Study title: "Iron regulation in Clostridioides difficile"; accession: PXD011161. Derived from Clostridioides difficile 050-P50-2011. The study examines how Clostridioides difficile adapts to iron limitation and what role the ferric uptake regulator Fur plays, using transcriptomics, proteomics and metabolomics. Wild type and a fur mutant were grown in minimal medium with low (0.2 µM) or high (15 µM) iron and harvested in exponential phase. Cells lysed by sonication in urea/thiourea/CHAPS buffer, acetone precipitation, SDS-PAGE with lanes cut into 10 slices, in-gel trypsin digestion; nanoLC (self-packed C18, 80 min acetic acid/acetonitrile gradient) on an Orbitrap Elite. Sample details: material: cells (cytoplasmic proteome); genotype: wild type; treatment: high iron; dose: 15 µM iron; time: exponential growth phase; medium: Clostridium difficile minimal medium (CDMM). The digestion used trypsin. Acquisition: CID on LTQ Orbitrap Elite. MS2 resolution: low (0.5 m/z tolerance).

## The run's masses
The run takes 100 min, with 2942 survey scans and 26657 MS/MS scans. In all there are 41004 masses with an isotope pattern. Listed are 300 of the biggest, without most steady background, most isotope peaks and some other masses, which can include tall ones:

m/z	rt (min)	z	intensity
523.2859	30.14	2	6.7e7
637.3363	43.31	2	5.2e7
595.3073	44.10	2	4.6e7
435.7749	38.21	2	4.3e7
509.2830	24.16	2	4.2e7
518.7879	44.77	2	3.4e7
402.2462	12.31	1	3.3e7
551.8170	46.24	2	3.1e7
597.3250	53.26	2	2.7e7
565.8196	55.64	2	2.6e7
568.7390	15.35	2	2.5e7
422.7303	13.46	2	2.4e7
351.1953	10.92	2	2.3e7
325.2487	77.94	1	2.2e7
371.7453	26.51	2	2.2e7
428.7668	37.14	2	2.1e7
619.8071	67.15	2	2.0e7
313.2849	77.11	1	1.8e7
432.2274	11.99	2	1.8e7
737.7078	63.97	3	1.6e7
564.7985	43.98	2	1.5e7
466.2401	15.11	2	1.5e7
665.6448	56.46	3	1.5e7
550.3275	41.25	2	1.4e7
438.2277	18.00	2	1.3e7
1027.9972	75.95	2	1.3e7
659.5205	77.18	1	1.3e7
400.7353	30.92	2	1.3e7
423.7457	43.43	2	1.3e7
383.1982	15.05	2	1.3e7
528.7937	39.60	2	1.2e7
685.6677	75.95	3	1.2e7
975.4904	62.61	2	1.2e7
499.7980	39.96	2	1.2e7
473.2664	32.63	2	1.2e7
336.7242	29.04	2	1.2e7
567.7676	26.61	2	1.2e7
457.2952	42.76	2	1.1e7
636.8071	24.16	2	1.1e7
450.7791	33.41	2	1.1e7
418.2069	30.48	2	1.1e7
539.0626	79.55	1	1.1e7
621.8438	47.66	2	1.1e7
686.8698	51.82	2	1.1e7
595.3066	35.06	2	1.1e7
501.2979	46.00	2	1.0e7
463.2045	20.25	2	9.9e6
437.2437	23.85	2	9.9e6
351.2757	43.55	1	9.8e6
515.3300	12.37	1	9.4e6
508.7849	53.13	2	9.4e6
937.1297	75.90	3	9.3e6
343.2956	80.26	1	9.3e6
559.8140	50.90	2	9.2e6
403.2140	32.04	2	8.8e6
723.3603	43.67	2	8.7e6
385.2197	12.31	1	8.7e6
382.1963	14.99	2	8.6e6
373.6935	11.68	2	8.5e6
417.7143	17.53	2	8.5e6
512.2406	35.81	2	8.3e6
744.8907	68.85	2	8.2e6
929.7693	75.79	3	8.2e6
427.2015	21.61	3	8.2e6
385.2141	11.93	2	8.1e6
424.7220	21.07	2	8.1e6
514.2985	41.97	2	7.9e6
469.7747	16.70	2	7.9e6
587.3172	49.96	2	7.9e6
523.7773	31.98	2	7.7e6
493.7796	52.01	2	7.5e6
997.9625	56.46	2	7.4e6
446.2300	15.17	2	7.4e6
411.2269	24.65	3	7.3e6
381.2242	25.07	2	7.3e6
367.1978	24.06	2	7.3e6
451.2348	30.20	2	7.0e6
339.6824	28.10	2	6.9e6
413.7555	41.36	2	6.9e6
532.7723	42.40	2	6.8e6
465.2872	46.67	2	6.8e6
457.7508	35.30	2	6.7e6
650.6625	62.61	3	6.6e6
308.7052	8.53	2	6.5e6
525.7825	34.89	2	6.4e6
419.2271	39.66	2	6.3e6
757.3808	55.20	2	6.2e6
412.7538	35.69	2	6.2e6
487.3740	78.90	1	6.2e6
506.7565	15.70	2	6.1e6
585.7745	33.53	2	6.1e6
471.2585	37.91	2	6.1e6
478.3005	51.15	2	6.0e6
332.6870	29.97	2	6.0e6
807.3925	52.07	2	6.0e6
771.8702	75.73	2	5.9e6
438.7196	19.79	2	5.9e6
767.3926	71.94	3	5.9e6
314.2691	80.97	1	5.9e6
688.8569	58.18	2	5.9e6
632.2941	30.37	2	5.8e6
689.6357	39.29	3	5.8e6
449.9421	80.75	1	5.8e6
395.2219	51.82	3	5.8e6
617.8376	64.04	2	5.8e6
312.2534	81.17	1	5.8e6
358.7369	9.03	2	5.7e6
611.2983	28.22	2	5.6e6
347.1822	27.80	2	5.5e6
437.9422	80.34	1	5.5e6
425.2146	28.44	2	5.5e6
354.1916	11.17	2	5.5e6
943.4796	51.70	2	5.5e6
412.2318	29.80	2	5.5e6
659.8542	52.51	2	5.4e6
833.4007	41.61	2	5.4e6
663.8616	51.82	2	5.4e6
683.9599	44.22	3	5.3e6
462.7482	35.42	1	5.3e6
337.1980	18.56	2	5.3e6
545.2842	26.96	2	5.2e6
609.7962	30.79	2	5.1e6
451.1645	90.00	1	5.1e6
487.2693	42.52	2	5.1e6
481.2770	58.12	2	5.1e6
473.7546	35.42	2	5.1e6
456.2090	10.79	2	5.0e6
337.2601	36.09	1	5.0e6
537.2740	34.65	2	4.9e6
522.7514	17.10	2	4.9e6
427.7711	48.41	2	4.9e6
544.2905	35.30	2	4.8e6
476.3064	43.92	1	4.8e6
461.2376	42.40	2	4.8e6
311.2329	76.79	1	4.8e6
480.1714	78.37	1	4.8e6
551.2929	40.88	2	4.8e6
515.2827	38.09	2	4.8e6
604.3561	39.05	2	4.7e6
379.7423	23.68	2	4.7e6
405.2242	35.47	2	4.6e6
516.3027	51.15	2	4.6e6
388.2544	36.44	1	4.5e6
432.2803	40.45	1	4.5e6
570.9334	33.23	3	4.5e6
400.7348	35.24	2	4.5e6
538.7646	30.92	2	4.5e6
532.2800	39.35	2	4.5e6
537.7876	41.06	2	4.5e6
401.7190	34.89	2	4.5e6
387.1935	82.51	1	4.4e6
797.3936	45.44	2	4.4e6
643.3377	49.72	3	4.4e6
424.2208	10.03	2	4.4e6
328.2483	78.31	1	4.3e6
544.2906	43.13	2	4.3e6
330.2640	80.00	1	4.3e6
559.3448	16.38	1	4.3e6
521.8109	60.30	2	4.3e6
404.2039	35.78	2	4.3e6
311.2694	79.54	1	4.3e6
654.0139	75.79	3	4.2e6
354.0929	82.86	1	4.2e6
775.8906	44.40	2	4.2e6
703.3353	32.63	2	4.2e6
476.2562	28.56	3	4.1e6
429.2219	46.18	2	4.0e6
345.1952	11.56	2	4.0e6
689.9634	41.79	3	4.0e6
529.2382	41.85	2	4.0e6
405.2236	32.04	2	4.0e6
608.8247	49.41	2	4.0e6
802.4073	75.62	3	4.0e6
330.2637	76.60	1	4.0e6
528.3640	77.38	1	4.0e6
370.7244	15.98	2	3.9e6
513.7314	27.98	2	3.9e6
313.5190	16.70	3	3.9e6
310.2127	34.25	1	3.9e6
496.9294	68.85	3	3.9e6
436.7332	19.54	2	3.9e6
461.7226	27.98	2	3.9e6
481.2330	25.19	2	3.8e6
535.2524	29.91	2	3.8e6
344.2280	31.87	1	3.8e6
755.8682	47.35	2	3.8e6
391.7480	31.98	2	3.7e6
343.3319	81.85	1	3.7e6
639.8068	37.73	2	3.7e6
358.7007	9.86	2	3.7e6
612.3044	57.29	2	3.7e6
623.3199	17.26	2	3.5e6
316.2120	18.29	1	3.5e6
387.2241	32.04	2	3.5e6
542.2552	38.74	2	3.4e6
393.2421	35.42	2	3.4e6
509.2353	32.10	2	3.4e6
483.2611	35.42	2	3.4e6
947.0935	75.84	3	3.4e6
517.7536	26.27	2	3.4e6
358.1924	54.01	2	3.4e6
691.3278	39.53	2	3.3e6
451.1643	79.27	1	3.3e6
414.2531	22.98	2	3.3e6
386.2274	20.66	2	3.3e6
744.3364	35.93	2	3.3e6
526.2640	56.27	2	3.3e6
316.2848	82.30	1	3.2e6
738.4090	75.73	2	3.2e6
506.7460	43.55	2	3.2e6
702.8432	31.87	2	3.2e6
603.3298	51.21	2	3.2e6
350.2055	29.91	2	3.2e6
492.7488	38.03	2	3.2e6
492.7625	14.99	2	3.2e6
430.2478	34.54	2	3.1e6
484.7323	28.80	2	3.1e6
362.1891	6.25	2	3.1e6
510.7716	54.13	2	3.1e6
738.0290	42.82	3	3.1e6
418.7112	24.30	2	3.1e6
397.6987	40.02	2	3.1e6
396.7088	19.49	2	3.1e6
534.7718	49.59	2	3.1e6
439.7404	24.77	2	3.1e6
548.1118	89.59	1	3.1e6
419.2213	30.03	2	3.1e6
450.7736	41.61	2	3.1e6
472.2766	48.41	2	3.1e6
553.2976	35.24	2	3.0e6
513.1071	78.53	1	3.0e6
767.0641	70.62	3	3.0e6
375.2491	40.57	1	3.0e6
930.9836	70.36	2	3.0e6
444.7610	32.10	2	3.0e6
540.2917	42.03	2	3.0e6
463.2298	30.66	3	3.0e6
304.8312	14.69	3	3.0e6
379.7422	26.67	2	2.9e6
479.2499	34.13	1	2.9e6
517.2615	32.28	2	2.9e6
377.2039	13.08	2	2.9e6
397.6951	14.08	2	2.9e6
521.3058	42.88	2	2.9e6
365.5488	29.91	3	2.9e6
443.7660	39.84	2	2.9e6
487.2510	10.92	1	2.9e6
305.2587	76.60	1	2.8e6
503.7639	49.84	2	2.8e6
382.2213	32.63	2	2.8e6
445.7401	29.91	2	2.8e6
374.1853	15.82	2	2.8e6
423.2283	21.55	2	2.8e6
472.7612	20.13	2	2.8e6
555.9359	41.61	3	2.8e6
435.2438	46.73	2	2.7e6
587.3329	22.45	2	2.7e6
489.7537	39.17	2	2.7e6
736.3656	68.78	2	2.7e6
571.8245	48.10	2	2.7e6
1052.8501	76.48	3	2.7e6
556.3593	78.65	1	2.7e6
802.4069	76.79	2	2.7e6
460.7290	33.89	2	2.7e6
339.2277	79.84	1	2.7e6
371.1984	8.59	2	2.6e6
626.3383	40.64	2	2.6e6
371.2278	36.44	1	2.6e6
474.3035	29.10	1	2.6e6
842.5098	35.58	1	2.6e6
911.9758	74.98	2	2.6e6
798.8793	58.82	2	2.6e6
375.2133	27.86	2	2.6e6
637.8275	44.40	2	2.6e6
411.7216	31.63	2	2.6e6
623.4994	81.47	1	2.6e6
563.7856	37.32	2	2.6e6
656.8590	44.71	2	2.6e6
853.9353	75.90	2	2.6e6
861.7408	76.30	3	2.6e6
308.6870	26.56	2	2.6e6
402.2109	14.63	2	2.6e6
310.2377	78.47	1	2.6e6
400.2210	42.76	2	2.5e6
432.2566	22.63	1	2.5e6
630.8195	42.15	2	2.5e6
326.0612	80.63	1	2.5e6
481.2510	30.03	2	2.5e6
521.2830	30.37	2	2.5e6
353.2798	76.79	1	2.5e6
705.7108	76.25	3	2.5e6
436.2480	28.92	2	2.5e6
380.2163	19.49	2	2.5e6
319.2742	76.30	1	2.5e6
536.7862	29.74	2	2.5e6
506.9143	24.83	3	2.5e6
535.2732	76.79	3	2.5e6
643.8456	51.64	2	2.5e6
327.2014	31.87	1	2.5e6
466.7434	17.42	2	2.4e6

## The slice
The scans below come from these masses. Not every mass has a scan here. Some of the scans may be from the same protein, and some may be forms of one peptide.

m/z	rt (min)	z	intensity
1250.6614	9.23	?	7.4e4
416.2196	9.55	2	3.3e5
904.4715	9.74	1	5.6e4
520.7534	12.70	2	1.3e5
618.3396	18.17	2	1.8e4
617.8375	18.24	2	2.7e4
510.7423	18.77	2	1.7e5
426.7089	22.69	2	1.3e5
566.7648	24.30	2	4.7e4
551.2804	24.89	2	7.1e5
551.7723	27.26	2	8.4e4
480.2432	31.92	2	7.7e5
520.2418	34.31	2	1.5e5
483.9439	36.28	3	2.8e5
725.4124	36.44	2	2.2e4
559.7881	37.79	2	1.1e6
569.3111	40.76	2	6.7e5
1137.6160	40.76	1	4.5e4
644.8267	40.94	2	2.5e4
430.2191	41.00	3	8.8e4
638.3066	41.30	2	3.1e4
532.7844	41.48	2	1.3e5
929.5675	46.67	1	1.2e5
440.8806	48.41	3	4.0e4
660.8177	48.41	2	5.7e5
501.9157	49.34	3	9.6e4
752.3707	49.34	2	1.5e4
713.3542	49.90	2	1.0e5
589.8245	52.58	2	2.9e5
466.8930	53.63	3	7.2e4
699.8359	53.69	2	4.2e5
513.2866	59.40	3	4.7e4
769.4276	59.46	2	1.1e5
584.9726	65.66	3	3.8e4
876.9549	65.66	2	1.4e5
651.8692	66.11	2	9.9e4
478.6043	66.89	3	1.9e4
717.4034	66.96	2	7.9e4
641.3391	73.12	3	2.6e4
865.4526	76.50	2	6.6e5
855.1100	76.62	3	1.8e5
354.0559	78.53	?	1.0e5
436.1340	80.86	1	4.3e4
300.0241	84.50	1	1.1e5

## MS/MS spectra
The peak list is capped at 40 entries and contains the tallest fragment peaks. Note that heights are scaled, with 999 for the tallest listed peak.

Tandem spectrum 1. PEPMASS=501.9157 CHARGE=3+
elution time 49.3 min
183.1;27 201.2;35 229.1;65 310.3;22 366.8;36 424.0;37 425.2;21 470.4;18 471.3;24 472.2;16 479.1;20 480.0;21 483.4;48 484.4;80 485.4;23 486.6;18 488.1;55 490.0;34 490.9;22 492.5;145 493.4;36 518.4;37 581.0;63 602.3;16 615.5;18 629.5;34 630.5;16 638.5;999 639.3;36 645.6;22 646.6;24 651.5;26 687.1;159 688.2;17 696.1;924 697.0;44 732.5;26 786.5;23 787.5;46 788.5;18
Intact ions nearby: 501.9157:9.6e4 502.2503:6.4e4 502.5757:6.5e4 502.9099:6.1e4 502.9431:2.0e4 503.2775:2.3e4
Ions assigned:
* 310.3 = y(2)
* 518.4 = y(4)
* 732.5 = y(6)
* 366.8 = y(6)^2+
* 488.1 = y(8)^2+
* 581.0 = y(10)^2+
* 638.5 = y(11)^2+
* 696.1 = y(12)^2+
* 229.1 = b(2)
* 687.1 = y(12)-H2O^2+
Leading candidate: IDN[Deamidated]GEIETIAHYK (prob. 95%)
From: CoA enzyme activase (CD630_17690, Q186X9)

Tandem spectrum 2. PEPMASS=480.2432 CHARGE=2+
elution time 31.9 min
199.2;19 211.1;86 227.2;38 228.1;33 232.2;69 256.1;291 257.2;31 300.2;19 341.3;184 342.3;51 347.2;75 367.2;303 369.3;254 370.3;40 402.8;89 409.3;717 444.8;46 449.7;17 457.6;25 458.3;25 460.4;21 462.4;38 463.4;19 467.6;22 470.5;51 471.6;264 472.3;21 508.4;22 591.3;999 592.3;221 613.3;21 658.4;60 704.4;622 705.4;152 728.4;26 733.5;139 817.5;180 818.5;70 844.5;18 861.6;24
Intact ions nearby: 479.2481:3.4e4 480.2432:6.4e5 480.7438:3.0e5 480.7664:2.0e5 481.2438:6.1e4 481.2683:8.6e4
Ions assigned:
* 232.2 = y(2)
* 347.2 = y(3)
* 591.3 = y(5)
* 704.4 = y(6)
* 817.5 = y(7)
* 409.3 = y(7)^2+
* 444.8 = y(8)^2+
* 256.1 = b(3)
* 369.3 = b(4)
* 613.3 = b(6)
* 728.4 = b(7)
* 458.3 = y(4)-H2O
* 341.3 = a(4)
* 370.3 = b(4) iso1
* 592.3 = y(5) iso1
* 705.4 = y(6) iso1
* 818.5 = y(7) iso1
Leading candidate: AALIDEDGR (prob. 99%)
From: CoA enzyme activase (CD630_17690, Q186X9)

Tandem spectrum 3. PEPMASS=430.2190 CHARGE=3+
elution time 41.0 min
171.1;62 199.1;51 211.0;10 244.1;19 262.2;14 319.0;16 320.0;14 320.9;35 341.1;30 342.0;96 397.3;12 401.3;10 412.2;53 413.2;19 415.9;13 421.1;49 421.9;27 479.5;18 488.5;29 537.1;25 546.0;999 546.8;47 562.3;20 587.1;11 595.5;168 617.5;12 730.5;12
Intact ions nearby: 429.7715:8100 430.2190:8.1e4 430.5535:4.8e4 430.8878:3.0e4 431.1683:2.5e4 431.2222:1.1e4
Ions assigned:
* 562.3 = y(4)
* 488.5 = y(7)^2+
* 546.0 = y(8)^2+
* 595.5 = y(9)^2+
* 199.1 = b(2)
* 171.1 = a(2)
Leading candidate: VVDQWVYHSR (prob. 99%)
From: CoA enzyme activase (CD630_17690, Q186X9)

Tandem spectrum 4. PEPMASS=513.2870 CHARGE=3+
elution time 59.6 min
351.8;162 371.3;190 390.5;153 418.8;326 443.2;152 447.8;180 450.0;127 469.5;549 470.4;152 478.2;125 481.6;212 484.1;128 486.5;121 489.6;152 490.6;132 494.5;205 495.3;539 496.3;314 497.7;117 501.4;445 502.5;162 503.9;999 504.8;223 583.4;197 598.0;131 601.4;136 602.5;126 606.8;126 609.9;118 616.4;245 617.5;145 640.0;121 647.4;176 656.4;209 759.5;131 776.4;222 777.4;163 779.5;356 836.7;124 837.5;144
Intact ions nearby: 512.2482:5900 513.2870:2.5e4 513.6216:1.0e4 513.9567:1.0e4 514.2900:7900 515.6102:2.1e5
Ions assigned:
* 616.4 = y(6)
* 779.5 = y(7)
* 390.5 = y(7)^2+
* 836.7 = y(8)
* 418.8 = y(8)^2+
* 469.5 = y(9)^2+
* 656.4 = y(13)^2+
* 601.4 = b(6)
* 351.8 = b(7)^2+
* 759.5 = b(8)
* 640.0 = b(13)^2+
* 583.4 = b(12)^2+ or b(6)-H2O
Leading candidate: ILSSTVTGYGEGLIK (prob. 90%)
From: CoA enzyme activase (CD630_17690, Q186X9)

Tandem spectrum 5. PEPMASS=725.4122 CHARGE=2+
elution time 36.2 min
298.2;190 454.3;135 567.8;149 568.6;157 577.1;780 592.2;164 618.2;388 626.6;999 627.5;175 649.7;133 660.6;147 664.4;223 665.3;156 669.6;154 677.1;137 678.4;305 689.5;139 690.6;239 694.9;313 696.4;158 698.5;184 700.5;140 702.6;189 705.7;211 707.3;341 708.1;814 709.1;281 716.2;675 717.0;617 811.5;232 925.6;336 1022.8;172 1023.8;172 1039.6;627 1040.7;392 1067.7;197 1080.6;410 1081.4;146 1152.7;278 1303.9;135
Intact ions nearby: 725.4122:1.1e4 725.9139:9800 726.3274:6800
Ions assigned:
* 811.5 = y(7)
* 925.6 = y(8)
* 1039.6 = y(9)
* 1152.7 = y(10)
* 577.1 = y(10)^2+
* 626.6 = y(11)^2+
* 298.2 = b(3)
* 1067.7 = b(10)
* 454.3 = y(8)-H2O^2+
* 716.2 = p-H2O^2+
* 1040.7 = y(9) iso1
Leading candidate: VVVLNNSNNIVHK (prob. 99%)
From: CoA enzyme activase (CD630_17690, Q186X9)

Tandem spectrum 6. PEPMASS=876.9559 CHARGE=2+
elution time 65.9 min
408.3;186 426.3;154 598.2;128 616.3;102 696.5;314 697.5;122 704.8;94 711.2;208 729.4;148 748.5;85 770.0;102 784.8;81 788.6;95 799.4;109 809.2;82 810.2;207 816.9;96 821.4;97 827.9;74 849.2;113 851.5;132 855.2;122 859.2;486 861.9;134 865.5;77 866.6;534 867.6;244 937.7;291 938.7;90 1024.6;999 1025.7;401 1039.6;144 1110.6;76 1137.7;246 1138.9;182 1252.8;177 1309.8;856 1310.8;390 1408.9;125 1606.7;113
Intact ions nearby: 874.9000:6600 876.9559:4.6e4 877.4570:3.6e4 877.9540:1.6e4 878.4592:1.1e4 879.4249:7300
Ions assigned:
* 696.5 = y(6)
* 866.6 = y(8)
* 937.7 = y(9)
* 1024.6 = y(10)
* 1137.7 = y(11)
* 1252.8 = y(12)
* 1309.8 = y(13)
* 1408.9 = y(14)
* 748.5 = y(15)^2+
* 616.3 = b(7)
* 729.4 = b(8)
* 426.3 = b(5)-H2O
* 598.2 = b(7)-H2O
* 1039.6 = b(12)-H2O
* 697.5 = y(6) iso1
* 867.6 = y(8) iso1
* 938.7 = y(9) iso1
* 1025.7 = y(10) iso1
* 1138.9 = y(11) iso1
* 1310.8 = y(13) iso1
Leading candidate: EGASVGDISAGLSYSVIK (prob. 99%)
From: CoA enzyme activase (CD630_17690, Q186X9)

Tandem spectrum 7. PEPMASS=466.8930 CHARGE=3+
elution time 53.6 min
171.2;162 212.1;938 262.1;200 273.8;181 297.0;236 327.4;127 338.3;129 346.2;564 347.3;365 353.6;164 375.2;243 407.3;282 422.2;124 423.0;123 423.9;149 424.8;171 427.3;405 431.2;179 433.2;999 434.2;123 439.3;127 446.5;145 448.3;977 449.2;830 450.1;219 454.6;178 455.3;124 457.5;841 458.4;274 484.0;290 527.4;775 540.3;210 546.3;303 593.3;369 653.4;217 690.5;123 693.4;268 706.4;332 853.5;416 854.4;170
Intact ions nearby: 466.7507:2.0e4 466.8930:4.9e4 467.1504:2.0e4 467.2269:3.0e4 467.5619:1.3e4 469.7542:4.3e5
Ions assigned:
* 346.2 = y(3)
* 433.2 = y(4)
* 546.3 = y(5)
* 273.8 = y(5)^2+
* 693.4 = y(6)
* 593.3 = b(5)
* 706.4 = b(6)
* 353.6 = b(6)^2+
* 853.5 = b(7)
* 427.3 = b(7)^2+
* 484.0 = b(8)^2+
* 527.4 = b(9)^2+
* 338.3 = y(6)-H2O^2+
* 434.2 = y(4) iso1
* 854.4 = b(7) iso1
Leading candidate: FSDNEIFISGNR (prob. 90%)
From: CoA enzyme activase (CD630_17690, Q186X9)

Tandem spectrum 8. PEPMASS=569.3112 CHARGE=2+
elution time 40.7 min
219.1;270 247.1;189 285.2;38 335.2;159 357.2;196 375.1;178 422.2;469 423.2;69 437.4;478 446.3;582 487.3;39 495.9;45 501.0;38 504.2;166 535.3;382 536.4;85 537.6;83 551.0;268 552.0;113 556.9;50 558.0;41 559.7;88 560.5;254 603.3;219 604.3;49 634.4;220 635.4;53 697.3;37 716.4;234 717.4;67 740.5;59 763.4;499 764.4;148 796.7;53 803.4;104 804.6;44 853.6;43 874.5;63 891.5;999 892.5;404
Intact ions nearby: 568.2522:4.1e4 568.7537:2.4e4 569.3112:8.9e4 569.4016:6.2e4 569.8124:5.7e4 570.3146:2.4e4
Ions assigned:
* 335.2 = y(3)
* 422.2 = y(4)
* 535.3 = y(5)
* 634.4 = y(6)
* 763.4 = y(7)
* 891.5 = y(8)
* 446.3 = y(8)^2+
* 495.9 = y(9)^2+
* 247.1 = b(2)
* 375.1 = b(3)
* 504.2 = b(4)
* 603.3 = b(5)
* 716.4 = b(6)
* 803.4 = b(7)
* 874.5 = y(8)-NH3
* 437.4 = y(8)-H2O^2+
* 357.2 = b(3)-H2O
* 219.1 = a(2)
* 560.5 = p-H2O^2+
* 423.2 = y(4) iso1
* 536.4 = y(5) iso1
* 604.3 = b(5) iso1
* 635.4 = y(6) iso1
* 717.4 = b(6) iso1
* 764.4 = y(7) iso1
* 892.5 = y(8) iso1
Leading candidate: FVQEVISSTK (prob. 99%)
From: CoA enzyme activase (CD630_17690, Q186X9)

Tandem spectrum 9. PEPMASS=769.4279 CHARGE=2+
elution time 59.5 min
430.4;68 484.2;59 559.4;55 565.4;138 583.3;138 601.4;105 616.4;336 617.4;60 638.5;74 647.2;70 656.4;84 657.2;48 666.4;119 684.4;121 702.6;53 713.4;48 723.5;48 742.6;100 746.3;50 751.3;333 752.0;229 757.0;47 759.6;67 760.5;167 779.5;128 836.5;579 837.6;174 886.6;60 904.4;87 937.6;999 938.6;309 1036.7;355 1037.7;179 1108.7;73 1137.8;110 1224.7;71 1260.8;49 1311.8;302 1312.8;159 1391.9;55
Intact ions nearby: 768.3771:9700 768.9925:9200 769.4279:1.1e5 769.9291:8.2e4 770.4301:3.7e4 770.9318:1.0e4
Same neutral mass as scan 4, in a different charge state and at about the same time. Recurring here: that scan's b(6), b(8), y(6), y(7), y(8) and y(13)^2+.
Ions assigned:
* 430.4 = y(4)
* 559.4 = y(5)
* 616.4 = y(6)
* 779.5 = y(7)
* 836.5 = y(8)
* 937.6 = y(9)
* 1036.7 = y(10)
* 1137.8 = y(11)
* 1224.7 = y(12)
* 1311.8 = y(13)
* 656.4 = y(13)^2+
* 601.4 = b(6)
* 702.6 = b(7)
* 759.6 = b(8)
* 1108.7 = b(11)
* 1391.9 = b(14)
* 484.2 = b(5)-H2O
* 583.3 = b(6)-H2O
* 684.4 = b(7)-H2O
* 904.4 = b(9)-H2O
* 1260.8 = b(13)-H2O
* 760.5 = p-H2O^2+
* 617.4 = y(6) iso1
* 837.6 = y(8) iso1
* 938.6 = y(9) iso1
* 1037.7 = y(10) iso1
* 1312.8 = y(13) iso1
Leading candidate: ILSSTVTGYGEGLIK (prob. 99%)
From: CoA enzyme activase (CD630_17690, Q186X9)

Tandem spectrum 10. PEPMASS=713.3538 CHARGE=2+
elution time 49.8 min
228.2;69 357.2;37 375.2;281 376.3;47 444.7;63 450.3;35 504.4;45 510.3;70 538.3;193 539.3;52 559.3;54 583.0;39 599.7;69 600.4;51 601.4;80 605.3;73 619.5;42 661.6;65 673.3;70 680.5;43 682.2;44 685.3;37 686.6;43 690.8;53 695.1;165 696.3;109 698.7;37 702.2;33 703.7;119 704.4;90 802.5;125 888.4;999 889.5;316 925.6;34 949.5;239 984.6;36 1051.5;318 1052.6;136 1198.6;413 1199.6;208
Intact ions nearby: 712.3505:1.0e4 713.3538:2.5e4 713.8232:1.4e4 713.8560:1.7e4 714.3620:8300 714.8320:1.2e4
Ions assigned:
* 504.4 = y(4)
* 605.3 = y(5)
* 888.4 = y(8)
* 444.7 = y(8)^2+
* 1051.5 = y(9)
* 1198.6 = y(10)
* 599.7 = y(10)^2+
* 228.2 = b(2)
* 375.2 = b(3)
* 538.3 = b(4)
* 357.2 = b(3)-H2O
* 510.3 = a(4)
* 376.3 = b(3) iso1
* 539.3 = b(4) iso1
* 889.5 = y(8) iso1
* 1052.6 = y(9) iso1
* 1199.6 = y(10) iso1
Leading candidate: NIFYPSVTNENK (prob. 99%)
From: CoA enzyme activase (CD630_17690, Q186X9)

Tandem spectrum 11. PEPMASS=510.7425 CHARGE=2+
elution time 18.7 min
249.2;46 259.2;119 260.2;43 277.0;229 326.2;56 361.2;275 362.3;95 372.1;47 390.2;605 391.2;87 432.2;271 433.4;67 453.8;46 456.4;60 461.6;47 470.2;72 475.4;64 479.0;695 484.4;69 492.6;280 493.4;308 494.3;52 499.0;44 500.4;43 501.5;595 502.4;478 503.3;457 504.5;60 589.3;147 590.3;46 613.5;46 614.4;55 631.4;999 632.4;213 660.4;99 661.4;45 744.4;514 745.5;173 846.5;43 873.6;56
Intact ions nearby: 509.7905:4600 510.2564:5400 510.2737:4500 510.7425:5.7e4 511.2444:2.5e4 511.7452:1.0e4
Ions assigned:
* 361.2 = y(3)
* 432.2 = y(4)
* 503.3 = y(5)
* 631.4 = y(6)
* 744.4 = y(7)
* 873.6 = y(8)
* 277.0 = b(2)
* 390.2 = b(3)
* 589.3 = b(5)
* 660.4 = b(6)
* 846.5 = b(8)
* 259.2 = b(2)-H2O
* 372.1 = b(3)-H2O
* 500.4 = b(4)-H2O
* 249.2 = a(2)
* 501.5 = p-H2O^2+
* 391.2 = b(3) iso1
* 504.5 = y(5) iso1
* 590.3 = b(5) iso1
* 632.4 = y(6) iso1
* 661.4 = b(6) iso1
* 745.5 = y(7) iso1
Leading candidate: M[Oxidation]EIQAAGER (prob. 99%)
From: CoA enzyme activase (CD630_17690, Q186X9)

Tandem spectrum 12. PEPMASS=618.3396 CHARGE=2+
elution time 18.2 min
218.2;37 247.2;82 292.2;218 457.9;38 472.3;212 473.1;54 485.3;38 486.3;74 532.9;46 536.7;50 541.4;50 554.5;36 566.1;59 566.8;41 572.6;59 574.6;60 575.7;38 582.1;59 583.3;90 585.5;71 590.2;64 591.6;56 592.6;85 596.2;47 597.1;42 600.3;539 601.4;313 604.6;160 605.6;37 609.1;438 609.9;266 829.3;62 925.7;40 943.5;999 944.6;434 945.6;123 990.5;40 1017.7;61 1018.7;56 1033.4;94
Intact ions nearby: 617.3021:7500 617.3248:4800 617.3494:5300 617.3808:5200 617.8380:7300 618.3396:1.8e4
Ions assigned:
* 218.2 = y(2)
* 604.6 = y(5)
* 943.5 = y(8)
* 472.3 = y(8)^2+
* 292.2 = b(2)
* 1017.7 = b(8)
* 925.7 = y(8)-H2O
* 485.3 = b(4)-NH3
* 609.1 = p-H2O^2+
* 605.6 = y(5) iso1
* 944.6 = y(8) iso1
Leading candidate: YKPLEKEEAK picked at isotope +1 (prob. 65%); alternatively something unlisted (prob. 35%)
From: CoA enzyme activase (CD630_17690, Q186X9), if the peptide is right

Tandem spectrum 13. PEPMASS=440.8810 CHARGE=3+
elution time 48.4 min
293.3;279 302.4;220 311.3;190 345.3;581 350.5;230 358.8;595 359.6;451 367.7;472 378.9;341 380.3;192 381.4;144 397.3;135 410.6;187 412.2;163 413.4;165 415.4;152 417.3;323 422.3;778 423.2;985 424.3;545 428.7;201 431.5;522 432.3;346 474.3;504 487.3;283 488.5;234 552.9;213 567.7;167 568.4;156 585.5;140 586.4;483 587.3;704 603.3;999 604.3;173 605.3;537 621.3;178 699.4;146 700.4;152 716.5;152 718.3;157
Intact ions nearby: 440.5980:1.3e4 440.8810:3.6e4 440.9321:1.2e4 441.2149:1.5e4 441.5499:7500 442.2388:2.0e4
Ions assigned:
* 345.3 = y(3)
* 474.3 = y(4)
* 603.3 = y(5)
* 302.4 = y(5)^2+
* 716.5 = y(6)
* 358.8 = y(6)^2+
* 552.9 = y(10)^2+
* 605.3 = b(6)
* 718.3 = b(7)
* 415.4 = b(8)-H2O^2+
* 604.3 = y(5) iso1
Leading candidate: DTDSSVIEEGLR (prob. 90%)
From: CoA enzyme activase (CD630_17690, Q186X9)

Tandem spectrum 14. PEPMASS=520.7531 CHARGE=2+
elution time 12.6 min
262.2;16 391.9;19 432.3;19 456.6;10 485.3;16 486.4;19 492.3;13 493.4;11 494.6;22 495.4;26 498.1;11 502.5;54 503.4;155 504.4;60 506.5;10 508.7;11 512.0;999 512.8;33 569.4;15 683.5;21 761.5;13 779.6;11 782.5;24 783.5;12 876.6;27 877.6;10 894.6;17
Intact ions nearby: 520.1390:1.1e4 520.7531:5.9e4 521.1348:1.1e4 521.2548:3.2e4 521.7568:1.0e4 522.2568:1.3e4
Ions assigned:
* 683.5 = y(6)
* 782.5 = y(7)
* 876.6 = b(8)-H2O
* 512.0 = p-H2O^2+
* 783.5 = y(7) iso1
Leading candidate: EEVNHAVDK (prob. 99%)
From: CoA enzyme activase (CD630_17690, Q186X9)

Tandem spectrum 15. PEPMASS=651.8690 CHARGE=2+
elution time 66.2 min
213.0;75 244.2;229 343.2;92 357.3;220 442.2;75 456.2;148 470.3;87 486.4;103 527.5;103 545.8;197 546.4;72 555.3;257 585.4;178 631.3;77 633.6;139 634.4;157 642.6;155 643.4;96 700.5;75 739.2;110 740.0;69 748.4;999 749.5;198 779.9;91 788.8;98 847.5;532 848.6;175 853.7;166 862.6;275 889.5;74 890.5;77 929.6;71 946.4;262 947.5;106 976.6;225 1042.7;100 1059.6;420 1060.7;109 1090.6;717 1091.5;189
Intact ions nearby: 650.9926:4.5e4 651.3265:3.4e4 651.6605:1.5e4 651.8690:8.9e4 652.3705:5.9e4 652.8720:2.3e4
Ions assigned:
* 244.2 = y(2)
* 357.3 = y(3)
* 470.3 = y(4)
* 585.4 = y(5)
* 748.4 = y(6)
* 847.5 = y(7)
* 976.6 = y(8)
* 1090.6 = y(9)
* 545.8 = y(9)^2+
* 213.0 = b(2)
* 456.2 = b(4)
* 555.3 = b(5)
* 946.4 = b(8)
* 1059.6 = b(9)
* 700.5 = b(6)-H2O
* 929.6 = b(8)-NH3
* 749.5 = y(6) iso1
* 848.6 = y(7) iso1
* 947.5 = b(8) iso1
* 1060.7 = b(9) iso1
* 1091.5 = y(9) iso1
Leading candidate: VINEVYDILPK (prob. 95%)
From: CoA enzyme activase (CD630_17690, Q186X9)

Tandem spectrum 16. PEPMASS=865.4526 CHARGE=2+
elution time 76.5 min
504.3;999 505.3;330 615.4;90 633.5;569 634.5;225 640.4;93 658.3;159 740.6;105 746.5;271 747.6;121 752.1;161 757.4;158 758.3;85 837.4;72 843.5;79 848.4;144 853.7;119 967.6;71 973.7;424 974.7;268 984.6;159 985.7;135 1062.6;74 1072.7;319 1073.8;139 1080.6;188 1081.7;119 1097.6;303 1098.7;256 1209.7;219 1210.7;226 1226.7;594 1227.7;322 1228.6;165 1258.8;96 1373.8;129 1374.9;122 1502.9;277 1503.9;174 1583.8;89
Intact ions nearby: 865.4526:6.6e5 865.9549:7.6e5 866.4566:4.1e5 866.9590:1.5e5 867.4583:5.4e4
Ions assigned:
* 504.3 = y(4)
* 633.5 = y(5)
* 746.5 = y(6)
* 973.7 = y(8)
* 1072.7 = y(9)
* 1258.8 = y(11)
* 1373.8 = y(12)
* 1502.9 = y(13)
* 752.1 = y(13)^2+
* 658.3 = b(6)
* 757.4 = b(7)
* 984.6 = b(9)
* 1097.6 = b(10)
* 1226.7 = b(11)
* 1583.8 = b(14)
* 615.4 = y(5)-H2O
* 640.4 = b(6)-H2O
* 967.6 = b(9)-NH3
* 1080.6 = b(10)-NH3
* 843.5 = a(8)
* 505.3 = y(4) iso1
* 634.5 = y(5) iso1
* 747.6 = y(6) iso1
* 758.3 = b(7) iso1
* 974.7 = y(8) iso1
* 1073.8 = y(9) iso1
* 1081.7 = b(10)-NH3 iso1
* 1098.7 = b(10) iso1
* 1227.7 = b(11) iso1
* 1374.9 = y(12) iso1
* 1503.9 = y(13) iso1
Leading candidate: NIEDGEVNLLEPLFK (prob. 99%)
From: CoA enzyme activase (CD630_17690, Q186X9)

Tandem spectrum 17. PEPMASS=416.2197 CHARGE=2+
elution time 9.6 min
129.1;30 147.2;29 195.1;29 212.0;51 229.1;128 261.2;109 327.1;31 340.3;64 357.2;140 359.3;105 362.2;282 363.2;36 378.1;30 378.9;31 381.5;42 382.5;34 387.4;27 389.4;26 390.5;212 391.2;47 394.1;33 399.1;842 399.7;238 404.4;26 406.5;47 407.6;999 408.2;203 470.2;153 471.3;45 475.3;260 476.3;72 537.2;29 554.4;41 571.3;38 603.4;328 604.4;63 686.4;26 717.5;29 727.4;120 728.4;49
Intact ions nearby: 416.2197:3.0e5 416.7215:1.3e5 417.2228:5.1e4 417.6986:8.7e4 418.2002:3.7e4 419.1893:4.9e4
Ions assigned:
* 147.2 = y(1)
* 261.2 = y(2)
* 362.2 = y(3)
* 475.3 = y(4)
* 603.4 = y(5)
* 717.5 = y(6)
* 359.3 = y(6)^2+
* 229.1 = b(2)
* 357.2 = b(3)
* 470.2 = b(4)
* 571.3 = b(5)
* 129.1 = y(1)-H2O
* 212.0 = b(2)-NH3
* 340.3 = b(3)-NH3
* 554.4 = b(5)-NH3
* 407.6 = p-H2O^2+
* 363.2 = y(3) iso1
* 471.3 = b(4) iso1
* 476.3 = y(4) iso1
* 604.4 = y(5) iso1
Leading candidate: NNQITNK (prob. 99%)
From: CoA enzyme activase (CD630_17690, Q186X9)

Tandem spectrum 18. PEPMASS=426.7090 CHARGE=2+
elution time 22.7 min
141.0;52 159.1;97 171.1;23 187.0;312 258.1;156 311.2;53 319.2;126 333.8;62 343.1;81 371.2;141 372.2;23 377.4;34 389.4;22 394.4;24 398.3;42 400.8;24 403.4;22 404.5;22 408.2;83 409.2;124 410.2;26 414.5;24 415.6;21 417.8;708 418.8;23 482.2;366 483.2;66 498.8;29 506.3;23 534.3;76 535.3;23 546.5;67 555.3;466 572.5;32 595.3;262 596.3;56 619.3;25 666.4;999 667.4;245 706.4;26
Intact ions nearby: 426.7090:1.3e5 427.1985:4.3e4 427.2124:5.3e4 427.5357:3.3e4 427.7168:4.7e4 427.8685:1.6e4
Ions assigned:
* 319.2 = y(3)
* 482.2 = y(4)
* 595.3 = y(5)
* 666.4 = y(6)
* 333.8 = y(6)^2+
* 398.3 = y(7)^2+
* 187.0 = b(2)
* 258.1 = b(3)
* 371.2 = b(4)
* 534.3 = b(5)
* 706.4 = b(7)
* 159.1 = a(2)
* 343.1 = a(4)
* 417.8 = p-H2O^2+
* 372.2 = b(4) iso1
* 483.2 = y(4) iso1
* 535.3 = b(5) iso1
* 596.3 = y(5) iso1
* 667.4 = y(6) iso1
Leading candidate: GEAIYGDK (prob. 99%)
From: CoA enzyme activase (CD630_17690, Q186X9)

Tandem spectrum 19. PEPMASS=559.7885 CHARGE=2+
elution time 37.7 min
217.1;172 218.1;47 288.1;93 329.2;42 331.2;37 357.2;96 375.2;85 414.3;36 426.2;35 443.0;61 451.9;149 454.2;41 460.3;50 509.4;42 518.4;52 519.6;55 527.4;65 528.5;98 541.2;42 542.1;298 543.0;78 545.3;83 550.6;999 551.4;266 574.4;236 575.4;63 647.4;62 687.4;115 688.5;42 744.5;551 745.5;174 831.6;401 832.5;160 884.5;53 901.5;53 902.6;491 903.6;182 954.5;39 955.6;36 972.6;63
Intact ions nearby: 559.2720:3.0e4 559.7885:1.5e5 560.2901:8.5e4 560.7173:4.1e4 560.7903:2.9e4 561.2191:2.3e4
Ions assigned:
* 331.2 = y(3)
* 460.3 = y(4)
* 574.4 = y(5)
* 687.4 = y(6)
* 744.5 = y(7)
* 831.6 = y(8)
* 902.6 = y(9)
* 451.9 = y(9)^2+
* 509.4 = y(10)^2+
* 217.1 = b(2)
* 288.1 = b(3)
* 375.2 = b(4)
* 545.3 = b(6)
* 901.5 = b(9)
* 972.6 = b(10)
* 357.2 = b(4)-H2O
* 414.3 = b(5)-H2O
* 527.4 = b(6)-H2O
* 954.5 = b(10)-H2O
* 550.6 = p-H2O^2+
* 575.4 = y(5) iso1
* 688.5 = y(6) iso1
* 745.5 = y(7) iso1
* 832.5 = y(8) iso1
* 903.6 = y(9) iso1
Leading candidate: TDASGLNELAK (prob. 99%)
From: CoA enzyme activase (CD630_17690, Q186X9)

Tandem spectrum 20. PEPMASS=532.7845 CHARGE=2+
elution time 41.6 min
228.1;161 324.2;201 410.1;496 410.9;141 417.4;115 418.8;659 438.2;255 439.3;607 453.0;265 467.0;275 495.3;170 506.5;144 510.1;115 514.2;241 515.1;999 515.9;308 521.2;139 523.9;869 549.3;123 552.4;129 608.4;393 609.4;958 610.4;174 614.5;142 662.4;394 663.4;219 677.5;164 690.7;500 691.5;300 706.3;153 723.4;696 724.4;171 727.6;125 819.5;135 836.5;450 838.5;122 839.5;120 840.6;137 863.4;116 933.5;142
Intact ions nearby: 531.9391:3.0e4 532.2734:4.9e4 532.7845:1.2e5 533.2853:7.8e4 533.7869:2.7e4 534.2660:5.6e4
Ions assigned:
* 439.3 = y(3)
* 552.4 = y(4)
* 609.4 = y(5)
* 723.4 = y(6)
* 836.5 = y(7)
* 418.8 = y(7)^2+
* 819.5 = y(7)-NH3
* 324.2 = b(3)-H2O
* 438.2 = b(4)-H2O
* 495.3 = b(5)-H2O
* 608.4 = b(6)-H2O
* 523.9 = p-H2O^2+
* 610.4 = y(5) iso1
* 724.4 = y(6) iso1
Leading candidate: EVLNGIYEK (prob. 95%)
From: CoA enzyme activase (CD630_17690, Q186X9)

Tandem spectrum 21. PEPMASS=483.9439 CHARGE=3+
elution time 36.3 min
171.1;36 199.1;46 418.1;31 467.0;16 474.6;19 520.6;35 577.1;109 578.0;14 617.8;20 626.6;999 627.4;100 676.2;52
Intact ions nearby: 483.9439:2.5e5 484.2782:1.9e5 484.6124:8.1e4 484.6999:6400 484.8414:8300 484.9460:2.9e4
Ions assigned:
* 520.6 = y(9)^2+
* 577.1 = y(10)^2+
* 626.6 = y(11)^2+
* 418.1 = y(11)^3+
* 676.2 = y(12)^2+
* 199.1 = b(2)
* 171.1 = a(2)
Leading candidate: VVVLNNSNNIVHK (prob. 90%)
From: CoA enzyme activase (CD630_17690, Q186X9)

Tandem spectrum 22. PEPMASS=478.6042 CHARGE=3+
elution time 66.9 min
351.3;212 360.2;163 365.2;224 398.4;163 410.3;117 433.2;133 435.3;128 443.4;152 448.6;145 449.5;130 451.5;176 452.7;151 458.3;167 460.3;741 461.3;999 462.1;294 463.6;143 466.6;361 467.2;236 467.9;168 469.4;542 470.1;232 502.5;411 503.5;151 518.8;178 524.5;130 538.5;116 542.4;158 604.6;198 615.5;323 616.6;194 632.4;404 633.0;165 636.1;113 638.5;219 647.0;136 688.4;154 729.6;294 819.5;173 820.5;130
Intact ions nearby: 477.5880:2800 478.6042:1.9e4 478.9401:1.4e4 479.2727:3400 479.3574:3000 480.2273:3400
Ions assigned:
* 502.5 = y(4)
* 615.5 = y(5)
* 729.6 = y(6)
* 365.2 = y(6)^2+
* 518.8 = y(9)^2+
* 632.4 = y(11)^2+
* 398.4 = b(4)
* 542.4 = b(6)
* 819.5 = b(8)
* 410.3 = b(8)^2+
* 466.6 = b(9)^2+ or y(8)-H2O^2+
* 503.5 = y(4) iso1
Leading candidate: AVNLSGYNIEILK (prob. 99%)
From: CoA enzyme activase (CD630_17690, Q186X9)

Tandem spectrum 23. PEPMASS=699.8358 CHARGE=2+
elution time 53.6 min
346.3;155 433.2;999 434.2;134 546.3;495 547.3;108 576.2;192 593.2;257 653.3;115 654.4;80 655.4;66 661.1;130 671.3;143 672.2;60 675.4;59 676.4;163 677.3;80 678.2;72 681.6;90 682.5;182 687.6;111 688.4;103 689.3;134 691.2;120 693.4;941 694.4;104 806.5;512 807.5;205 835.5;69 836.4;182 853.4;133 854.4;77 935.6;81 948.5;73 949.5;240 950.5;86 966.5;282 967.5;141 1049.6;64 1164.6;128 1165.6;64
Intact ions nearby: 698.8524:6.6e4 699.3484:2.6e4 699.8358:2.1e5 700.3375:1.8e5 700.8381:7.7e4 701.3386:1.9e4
Same neutral mass as scan 7, at another charge and at about the same time. The peaks in common include scan 7's b(5), b(7), y(3), y(4), y(5) and y(6).
Ions assigned:
* 346.3 = y(3)
* 433.2 = y(4)
* 546.3 = y(5)
* 693.4 = y(6)
* 806.5 = y(7)
* 935.6 = y(8)
* 1049.6 = y(9)
* 1164.6 = y(10)
* 593.2 = b(5)
* 853.4 = b(7)
* 966.5 = b(8)
* 675.4 = y(6)-H2O
* 676.4 = y(6)-NH3
* 576.2 = b(5)-NH3
* 689.3 = b(6)-NH3
* 835.5 = b(7)-H2O
* 836.4 = b(7)-NH3
* 948.5 = b(8)-H2O
* 949.5 = b(8)-NH3
* 691.2 = p-H2O^2+
* 434.2 = y(4) iso1
* 547.3 = y(5) iso1
* 677.3 = y(6)-NH3 iso1
* 694.4 = y(6) iso1
* 807.5 = y(7) iso1
* 854.4 = b(7) iso1
* 950.5 = b(8)-NH3 iso1
* 967.5 = b(8) iso1
* 1165.6 = y(10) iso1
Leading candidate: FSDNEIFISGNR (prob. 99%)
From: CoA enzyme activase (CD630_17690, Q186X9)

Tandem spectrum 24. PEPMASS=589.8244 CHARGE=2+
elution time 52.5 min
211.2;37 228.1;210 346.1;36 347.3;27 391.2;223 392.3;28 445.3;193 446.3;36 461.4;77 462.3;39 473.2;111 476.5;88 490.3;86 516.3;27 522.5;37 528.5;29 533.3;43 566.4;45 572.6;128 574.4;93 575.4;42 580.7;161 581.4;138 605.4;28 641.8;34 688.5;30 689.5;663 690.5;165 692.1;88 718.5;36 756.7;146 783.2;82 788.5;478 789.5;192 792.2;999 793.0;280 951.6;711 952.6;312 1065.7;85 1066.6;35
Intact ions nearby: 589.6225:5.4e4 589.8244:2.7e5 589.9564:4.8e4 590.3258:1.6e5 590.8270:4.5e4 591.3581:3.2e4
Ions assigned:
* 347.3 = y(3)
* 461.4 = y(4)
* 574.4 = y(5)
* 689.5 = y(6)
* 788.5 = y(7)
* 951.6 = y(8)
* 476.5 = y(8)^2+
* 1065.7 = y(9)
* 533.3 = y(9)^2+
* 228.1 = b(2)
* 391.2 = b(3)
* 490.3 = b(4)
* 605.4 = b(5)
* 718.5 = b(6)
* 211.2 = b(2)-NH3
* 473.2 = b(4)-NH3
* 580.7 = p-H2O^2+
* 392.3 = b(3) iso1
* 575.4 = y(5) iso1
* 690.5 = y(6) iso1
* 789.5 = y(7) iso1
* 952.6 = y(8) iso1
* 1066.6 = y(9) iso1
Leading candidate: INYVDINSIK (prob. 99%)
From: CoA enzyme activase (CD630_17690, Q186X9)

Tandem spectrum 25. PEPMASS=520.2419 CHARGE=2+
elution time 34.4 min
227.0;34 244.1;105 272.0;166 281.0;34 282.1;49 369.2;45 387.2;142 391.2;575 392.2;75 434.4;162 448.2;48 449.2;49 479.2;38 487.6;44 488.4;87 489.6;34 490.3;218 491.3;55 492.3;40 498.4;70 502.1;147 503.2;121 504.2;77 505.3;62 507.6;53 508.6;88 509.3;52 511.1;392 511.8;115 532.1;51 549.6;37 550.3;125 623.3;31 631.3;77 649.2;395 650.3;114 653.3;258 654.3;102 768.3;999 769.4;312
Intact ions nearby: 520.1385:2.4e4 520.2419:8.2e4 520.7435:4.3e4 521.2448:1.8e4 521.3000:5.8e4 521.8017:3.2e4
Ions assigned:
* 391.2 = y(3)
* 490.3 = y(4)
* 653.3 = y(5)
* 768.3 = y(6)
* 434.4 = y(7)^2+
* 272.0 = b(3)
* 387.2 = b(4)
* 550.3 = b(5)
* 649.2 = b(6)
* 369.2 = b(4)-H2O
* 532.1 = b(5)-H2O
* 631.3 = b(6)-H2O
* 244.1 = a(3)
* 511.1 = p-H2O^2+
* 392.2 = y(3) iso1
* 491.3 = y(4) iso1
* 650.3 = b(6) iso1
* 654.3 = y(5) iso1
* 769.4 = y(6) iso1
Leading candidate: DGVDYVPM[Oxidation]K (prob. 99%)
From: Carbon starvation protein A (yjiY, A0A9X8EVZ5)

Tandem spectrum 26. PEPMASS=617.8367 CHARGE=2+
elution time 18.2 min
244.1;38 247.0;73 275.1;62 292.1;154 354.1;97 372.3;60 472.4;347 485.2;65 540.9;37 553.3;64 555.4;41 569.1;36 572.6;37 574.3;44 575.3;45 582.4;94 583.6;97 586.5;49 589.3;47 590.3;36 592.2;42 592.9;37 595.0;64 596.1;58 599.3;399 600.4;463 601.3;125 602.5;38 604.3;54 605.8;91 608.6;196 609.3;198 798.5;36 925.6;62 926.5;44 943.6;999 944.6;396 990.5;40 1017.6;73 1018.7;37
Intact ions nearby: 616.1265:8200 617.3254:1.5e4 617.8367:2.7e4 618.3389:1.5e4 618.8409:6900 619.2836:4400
Ions assigned:
* 604.3 = y(5)
* 943.6 = y(8)
* 472.4 = y(8)^2+
* 292.1 = b(2)
* 1017.6 = b(8)
* 925.6 = y(8)-H2O
* 275.1 = b(2)-NH3
* 372.3 = b(3)-NH3
* 485.2 = b(4)-NH3
* 608.6 = p-H2O^2+
* 944.6 = y(8) iso1
* 1018.7 = b(8) iso1
Leading candidate: YKPLEKEEAK (prob. 65%); alternatively something unlisted (prob. 35%)
From: CoA enzyme activase (CD630_17690, Q186X9), if the peptide is right

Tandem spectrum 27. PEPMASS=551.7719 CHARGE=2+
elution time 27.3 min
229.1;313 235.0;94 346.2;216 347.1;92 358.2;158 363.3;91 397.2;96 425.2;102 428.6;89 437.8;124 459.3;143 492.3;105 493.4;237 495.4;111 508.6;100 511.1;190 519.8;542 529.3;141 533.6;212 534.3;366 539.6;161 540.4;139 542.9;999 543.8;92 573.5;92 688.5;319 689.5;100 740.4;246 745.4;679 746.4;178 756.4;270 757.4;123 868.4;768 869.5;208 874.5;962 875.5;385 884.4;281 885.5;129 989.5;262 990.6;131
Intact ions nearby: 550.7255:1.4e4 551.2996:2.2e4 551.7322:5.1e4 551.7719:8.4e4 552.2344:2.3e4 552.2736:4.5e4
Ions assigned:
* 346.2 = y(4)
* 459.3 = y(5)
* 573.5 = y(6)
* 688.5 = y(7)
* 745.4 = y(8)
* 874.5 = y(9)
* 437.8 = y(9)^2+
* 989.5 = y(10)
* 495.4 = y(10)^2+
* 229.1 = b(2)
* 358.2 = b(3)
* 397.2 = b(4)-H2O
* 740.4 = b(7)-NH3
* 868.4 = b(9)-NH3
* 542.9 = p-H2O^2+
* 689.5 = y(7) iso1
* 746.4 = y(8) iso1
* 869.5 = b(9)-NH3 iso1
* 875.5 = y(9) iso1
* 990.6 = y(10) iso1
Leading candidate: IDEGN[Deamidated]NLGAAK (prob. 75%); alternatively IDEGNN[Deamidated]LGAAK (prob. 20%)
The fragments leave the site open.
From: CoA enzyme activase (CD630_17690, Q186X9)

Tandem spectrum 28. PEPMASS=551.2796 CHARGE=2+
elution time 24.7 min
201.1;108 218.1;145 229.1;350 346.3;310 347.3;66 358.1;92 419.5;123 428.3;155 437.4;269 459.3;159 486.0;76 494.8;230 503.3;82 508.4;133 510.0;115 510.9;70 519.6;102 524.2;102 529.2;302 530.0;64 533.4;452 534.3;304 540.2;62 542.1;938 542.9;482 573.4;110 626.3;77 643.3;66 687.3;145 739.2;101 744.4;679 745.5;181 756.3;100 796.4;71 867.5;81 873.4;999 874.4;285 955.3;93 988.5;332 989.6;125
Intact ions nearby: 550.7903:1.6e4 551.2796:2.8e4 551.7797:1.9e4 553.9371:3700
Ions assigned:
* 218.1 = y(2)
* 346.3 = y(4)
* 459.3 = y(5)
* 573.4 = y(6)
* 687.3 = y(7)
* 744.4 = y(8)
* 873.4 = y(9)
* 437.4 = y(9)^2+
* 988.5 = y(10)
* 494.8 = y(10)^2+
* 229.1 = b(2)
* 358.1 = b(3)
* 529.2 = b(5)
* 643.3 = b(6)
* 756.3 = b(7)
* 955.3 = b(10)
* 428.3 = y(9)-H2O^2+
* 486.0 = y(10)-H2O^2+
* 626.3 = b(6)-NH3
* 739.2 = b(7)-NH3
* 796.4 = b(8)-NH3
* 867.5 = b(9)-NH3
* 201.1 = a(2) or y(2)-NH3
* 542.1 = p-H2O^2+
* 530.0 = b(5) iso1
* 745.5 = y(8) iso1
* 874.4 = y(9) iso1
* 989.6 = y(10) iso1
Leading candidate: IDEGNNLGAAK (prob. 99%)
From: CoA enzyme activase (CD630_17690, Q186X9)

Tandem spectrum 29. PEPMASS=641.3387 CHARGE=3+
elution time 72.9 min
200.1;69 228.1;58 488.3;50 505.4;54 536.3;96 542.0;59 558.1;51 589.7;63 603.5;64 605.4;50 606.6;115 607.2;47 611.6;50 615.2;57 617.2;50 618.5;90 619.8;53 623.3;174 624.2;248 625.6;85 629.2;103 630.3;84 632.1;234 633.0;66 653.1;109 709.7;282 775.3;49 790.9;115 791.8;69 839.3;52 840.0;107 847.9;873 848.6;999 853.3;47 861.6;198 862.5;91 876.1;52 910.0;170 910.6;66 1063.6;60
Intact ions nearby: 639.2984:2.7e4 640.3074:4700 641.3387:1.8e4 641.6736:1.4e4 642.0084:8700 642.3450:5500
Ions assigned:
* 653.1 = y(11)^2+
* 709.7 = y(12)^2+
* 790.9 = y(13)^2+
* 847.9 = y(14)^2+
* 603.5 = y(15)^3+
* 228.1 = b(2)
* 505.4 = b(4)
* 618.5 = b(5)
* 615.2 = y(5)-H2O
* 488.3 = b(4)-NH3
* 536.3 = b(9)-H2O^2+
* 200.1 = a(2)
Leading candidate: NINYINPFISLNDKEK (prob. 90%)
From: CoA enzyme activase (CD630_17690, Q186X9)

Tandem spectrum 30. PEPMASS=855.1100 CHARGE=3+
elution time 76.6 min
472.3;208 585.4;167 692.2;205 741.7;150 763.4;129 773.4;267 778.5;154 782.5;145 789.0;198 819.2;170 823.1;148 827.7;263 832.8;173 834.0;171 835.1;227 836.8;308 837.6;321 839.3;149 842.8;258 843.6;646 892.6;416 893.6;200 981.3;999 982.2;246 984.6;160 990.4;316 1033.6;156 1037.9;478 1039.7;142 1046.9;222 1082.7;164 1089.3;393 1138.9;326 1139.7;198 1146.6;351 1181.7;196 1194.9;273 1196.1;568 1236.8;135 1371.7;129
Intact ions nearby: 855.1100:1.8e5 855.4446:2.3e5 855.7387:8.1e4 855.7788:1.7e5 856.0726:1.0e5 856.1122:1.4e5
Ions assigned:
* 892.6 = y(7)
* 1039.7 = y(8)
* 692.2 = y(12)^2+
* 741.7 = y(13)^2+
* 990.4 = y(18)^2+
* 1046.9 = y(19)^2+
* 472.3 = b(4)
* 585.4 = b(5)
* 1082.7 = b(10)
* 1181.7 = b(11)
* 763.4 = b(15)^2+
* 836.8 = b(16)^2+
* 1089.3 = b(20)^2+
* 1138.9 = b(21)^2+
* 1236.8 = y(11)-H2O
* 981.3 = y(18)-H2O^2+
* 827.7 = b(16)-H2O^2+
* 893.6 = y(7) iso1
Leading candidate: DLNEIGNNIVVQGGTFYNDLVLR (prob. 90%)
From: CoA enzyme activase (CD630_17690, Q186X9)

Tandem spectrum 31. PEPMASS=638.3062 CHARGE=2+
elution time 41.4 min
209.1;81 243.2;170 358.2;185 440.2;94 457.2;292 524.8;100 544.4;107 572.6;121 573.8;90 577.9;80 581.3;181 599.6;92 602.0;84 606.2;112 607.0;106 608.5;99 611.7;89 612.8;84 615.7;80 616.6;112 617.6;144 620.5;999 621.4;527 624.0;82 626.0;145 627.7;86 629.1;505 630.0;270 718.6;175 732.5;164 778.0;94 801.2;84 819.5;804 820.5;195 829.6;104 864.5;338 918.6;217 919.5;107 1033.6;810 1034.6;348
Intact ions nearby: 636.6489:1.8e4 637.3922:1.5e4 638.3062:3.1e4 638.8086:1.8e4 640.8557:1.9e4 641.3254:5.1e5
Ions assigned:
* 732.5 = y(6)
* 819.5 = y(7)
* 918.6 = y(8)
* 1033.6 = y(9)
* 581.3 = y(10)^2+
* 243.2 = b(2)
* 358.2 = b(3)
* 457.2 = b(4)
* 544.4 = b(5)
* 440.2 = b(4)-NH3
* 629.1 = p-H2O^2+
* 820.5 = y(7) iso1
* 919.5 = y(8) iso1
* 1034.6 = y(9) iso1
Leading candidate: NQDVSDEDILK (prob. 99%)
From: Nitroreductase (SAMEA1402366_01476, A0AB74R284)

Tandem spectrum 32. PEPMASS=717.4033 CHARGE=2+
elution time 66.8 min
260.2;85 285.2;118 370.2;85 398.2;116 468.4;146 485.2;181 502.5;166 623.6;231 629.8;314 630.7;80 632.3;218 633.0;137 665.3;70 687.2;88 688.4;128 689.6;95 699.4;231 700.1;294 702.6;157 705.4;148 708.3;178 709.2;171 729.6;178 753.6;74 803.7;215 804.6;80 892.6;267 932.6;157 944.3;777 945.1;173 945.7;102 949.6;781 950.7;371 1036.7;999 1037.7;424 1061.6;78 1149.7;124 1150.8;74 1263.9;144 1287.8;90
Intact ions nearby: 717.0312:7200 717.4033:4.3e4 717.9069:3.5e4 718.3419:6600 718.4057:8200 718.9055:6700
Ions assigned:
* 260.2 = y(2)
* 502.5 = y(4)
* 729.6 = y(6)
* 892.6 = y(7)
* 949.6 = y(8)
* 1036.7 = y(9)
* 1149.7 = y(10)
* 1263.9 = y(11)
* 285.2 = b(3)
* 485.2 = b(5)
* 705.4 = b(7)
* 932.6 = b(9)
* 1061.6 = b(10)
* 1287.8 = b(12)
* 623.6 = y(11)-H2O^2+
* 468.4 = b(5)-NH3
* 688.4 = b(7)-NH3
* 950.7 = y(8) iso1
* 1037.7 = y(9) iso1
* 1150.8 = y(10) iso1
Leading candidate: AVNLSGYNIEILK (prob. 99%)
From: CoA enzyme activase (CD630_17690, Q186X9)

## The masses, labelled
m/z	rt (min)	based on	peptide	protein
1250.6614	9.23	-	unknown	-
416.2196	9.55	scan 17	NNQITNK	CoA enzyme activase (Q186X9)
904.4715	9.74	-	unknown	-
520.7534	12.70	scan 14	EEVNHAVDK	CoA enzyme activase (Q186X9)
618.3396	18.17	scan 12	YKPLEKEEAK picked at isotope +1 (uncertain)	CoA enzyme activase (Q186X9), if the peptide is right
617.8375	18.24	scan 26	YKPLEKEEAK (uncertain)	CoA enzyme activase (Q186X9), if the peptide is right
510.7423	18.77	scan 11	M[Oxidation]EIQAAGER	CoA enzyme activase (Q186X9)
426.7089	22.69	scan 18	GEAIYGDK	CoA enzyme activase (Q186X9)
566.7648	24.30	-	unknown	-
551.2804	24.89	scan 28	IDEGNNLGAAK	CoA enzyme activase (Q186X9)
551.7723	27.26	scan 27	IDEGN[Deamidated]NLGAAK (site uncertain)	CoA enzyme activase (Q186X9)
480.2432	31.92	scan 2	AALIDEDGR	CoA enzyme activase (Q186X9)
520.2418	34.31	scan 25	DGVDYVPM[Oxidation]K	yjiY
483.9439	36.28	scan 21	VVVLNNSNNIVHK	CoA enzyme activase (Q186X9)
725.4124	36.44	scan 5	VVVLNNSNNIVHK	CoA enzyme activase (Q186X9)
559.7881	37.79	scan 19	TDASGLNELAK	CoA enzyme activase (Q186X9)
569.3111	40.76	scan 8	FVQEVISSTK	CoA enzyme activase (Q186X9)
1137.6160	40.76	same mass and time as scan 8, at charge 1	FVQEVISSTK	CoA enzyme activase (Q186X9)
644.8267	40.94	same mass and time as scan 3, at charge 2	VVDQWVYHSR	CoA enzyme activase (Q186X9)
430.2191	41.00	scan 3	VVDQWVYHSR	CoA enzyme activase (Q186X9)
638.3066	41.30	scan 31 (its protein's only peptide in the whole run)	NQDVSDEDILK	Nitroreductase (A0AB74R284) (rests on one peptide)
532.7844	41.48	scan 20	EVLNGIYEK	CoA enzyme activase (Q186X9)
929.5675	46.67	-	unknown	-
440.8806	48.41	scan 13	DTDSSVIEEGLR	CoA enzyme activase (Q186X9)
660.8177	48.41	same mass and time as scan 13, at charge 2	DTDSSVIEEGLR	CoA enzyme activase (Q186X9)
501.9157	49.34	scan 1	IDN[Deamidated]GEIETIAHYK	CoA enzyme activase (Q186X9)
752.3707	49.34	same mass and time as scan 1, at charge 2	IDN[Deamidated]GEIETIAHYK	CoA enzyme activase (Q186X9)
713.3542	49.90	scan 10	NIFYPSVTNENK	CoA enzyme activase (Q186X9)
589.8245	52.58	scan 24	INYVDINSIK	CoA enzyme activase (Q186X9)
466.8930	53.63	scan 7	FSDNEIFISGNR	CoA enzyme activase (Q186X9)
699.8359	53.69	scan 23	FSDNEIFISGNR	CoA enzyme activase (Q186X9)
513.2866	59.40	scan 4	ILSSTVTGYGEGLIK	CoA enzyme activase (Q186X9)
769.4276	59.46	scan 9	ILSSTVTGYGEGLIK	CoA enzyme activase (Q186X9)
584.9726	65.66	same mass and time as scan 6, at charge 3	EGASVGDISAGLSYSVIK	CoA enzyme activase (Q186X9)
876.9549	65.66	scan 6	EGASVGDISAGLSYSVIK	CoA enzyme activase (Q186X9)
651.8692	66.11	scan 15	VINEVYDILPK	CoA enzyme activase (Q186X9)
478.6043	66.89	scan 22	AVNLSGYNIEILK	CoA enzyme activase (Q186X9)
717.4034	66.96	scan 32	AVNLSGYNIEILK	CoA enzyme activase (Q186X9)
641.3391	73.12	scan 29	NINYINPFISLNDKEK	CoA enzyme activase (Q186X9)
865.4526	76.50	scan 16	NIEDGEVNLLEPLFK	CoA enzyme activase (Q186X9)
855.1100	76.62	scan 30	DLNEIGNNIVVQGGTFYNDLVLR	CoA enzyme activase (Q186X9)
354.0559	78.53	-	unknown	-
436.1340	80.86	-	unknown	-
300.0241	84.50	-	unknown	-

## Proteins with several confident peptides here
- Scans 1, 2, 3, 4, 5, 6, 7, 8, 9, 10, 11, 13, 14, 15, 16, 17, 18, 19, 20, 21, 22, 23, 24, 27, 28, 29, 30 and 32: 23 peptides of CoA enzyme activase (CD630_17690, Q186X9). These scans cover residues 18-30, 45-53, 79-88, 142-152, 277-291, 308-317, 333-341, 361-371, 375-389, 394-406, 498-515, 526-548, 620-631, 635-642, 748-759, 791-806, 827-835, 845-853, 912-921, 971-981, 1014-1020 and 1039-1063 of its 1417 residues. Scans 12 and 26 may belong here too.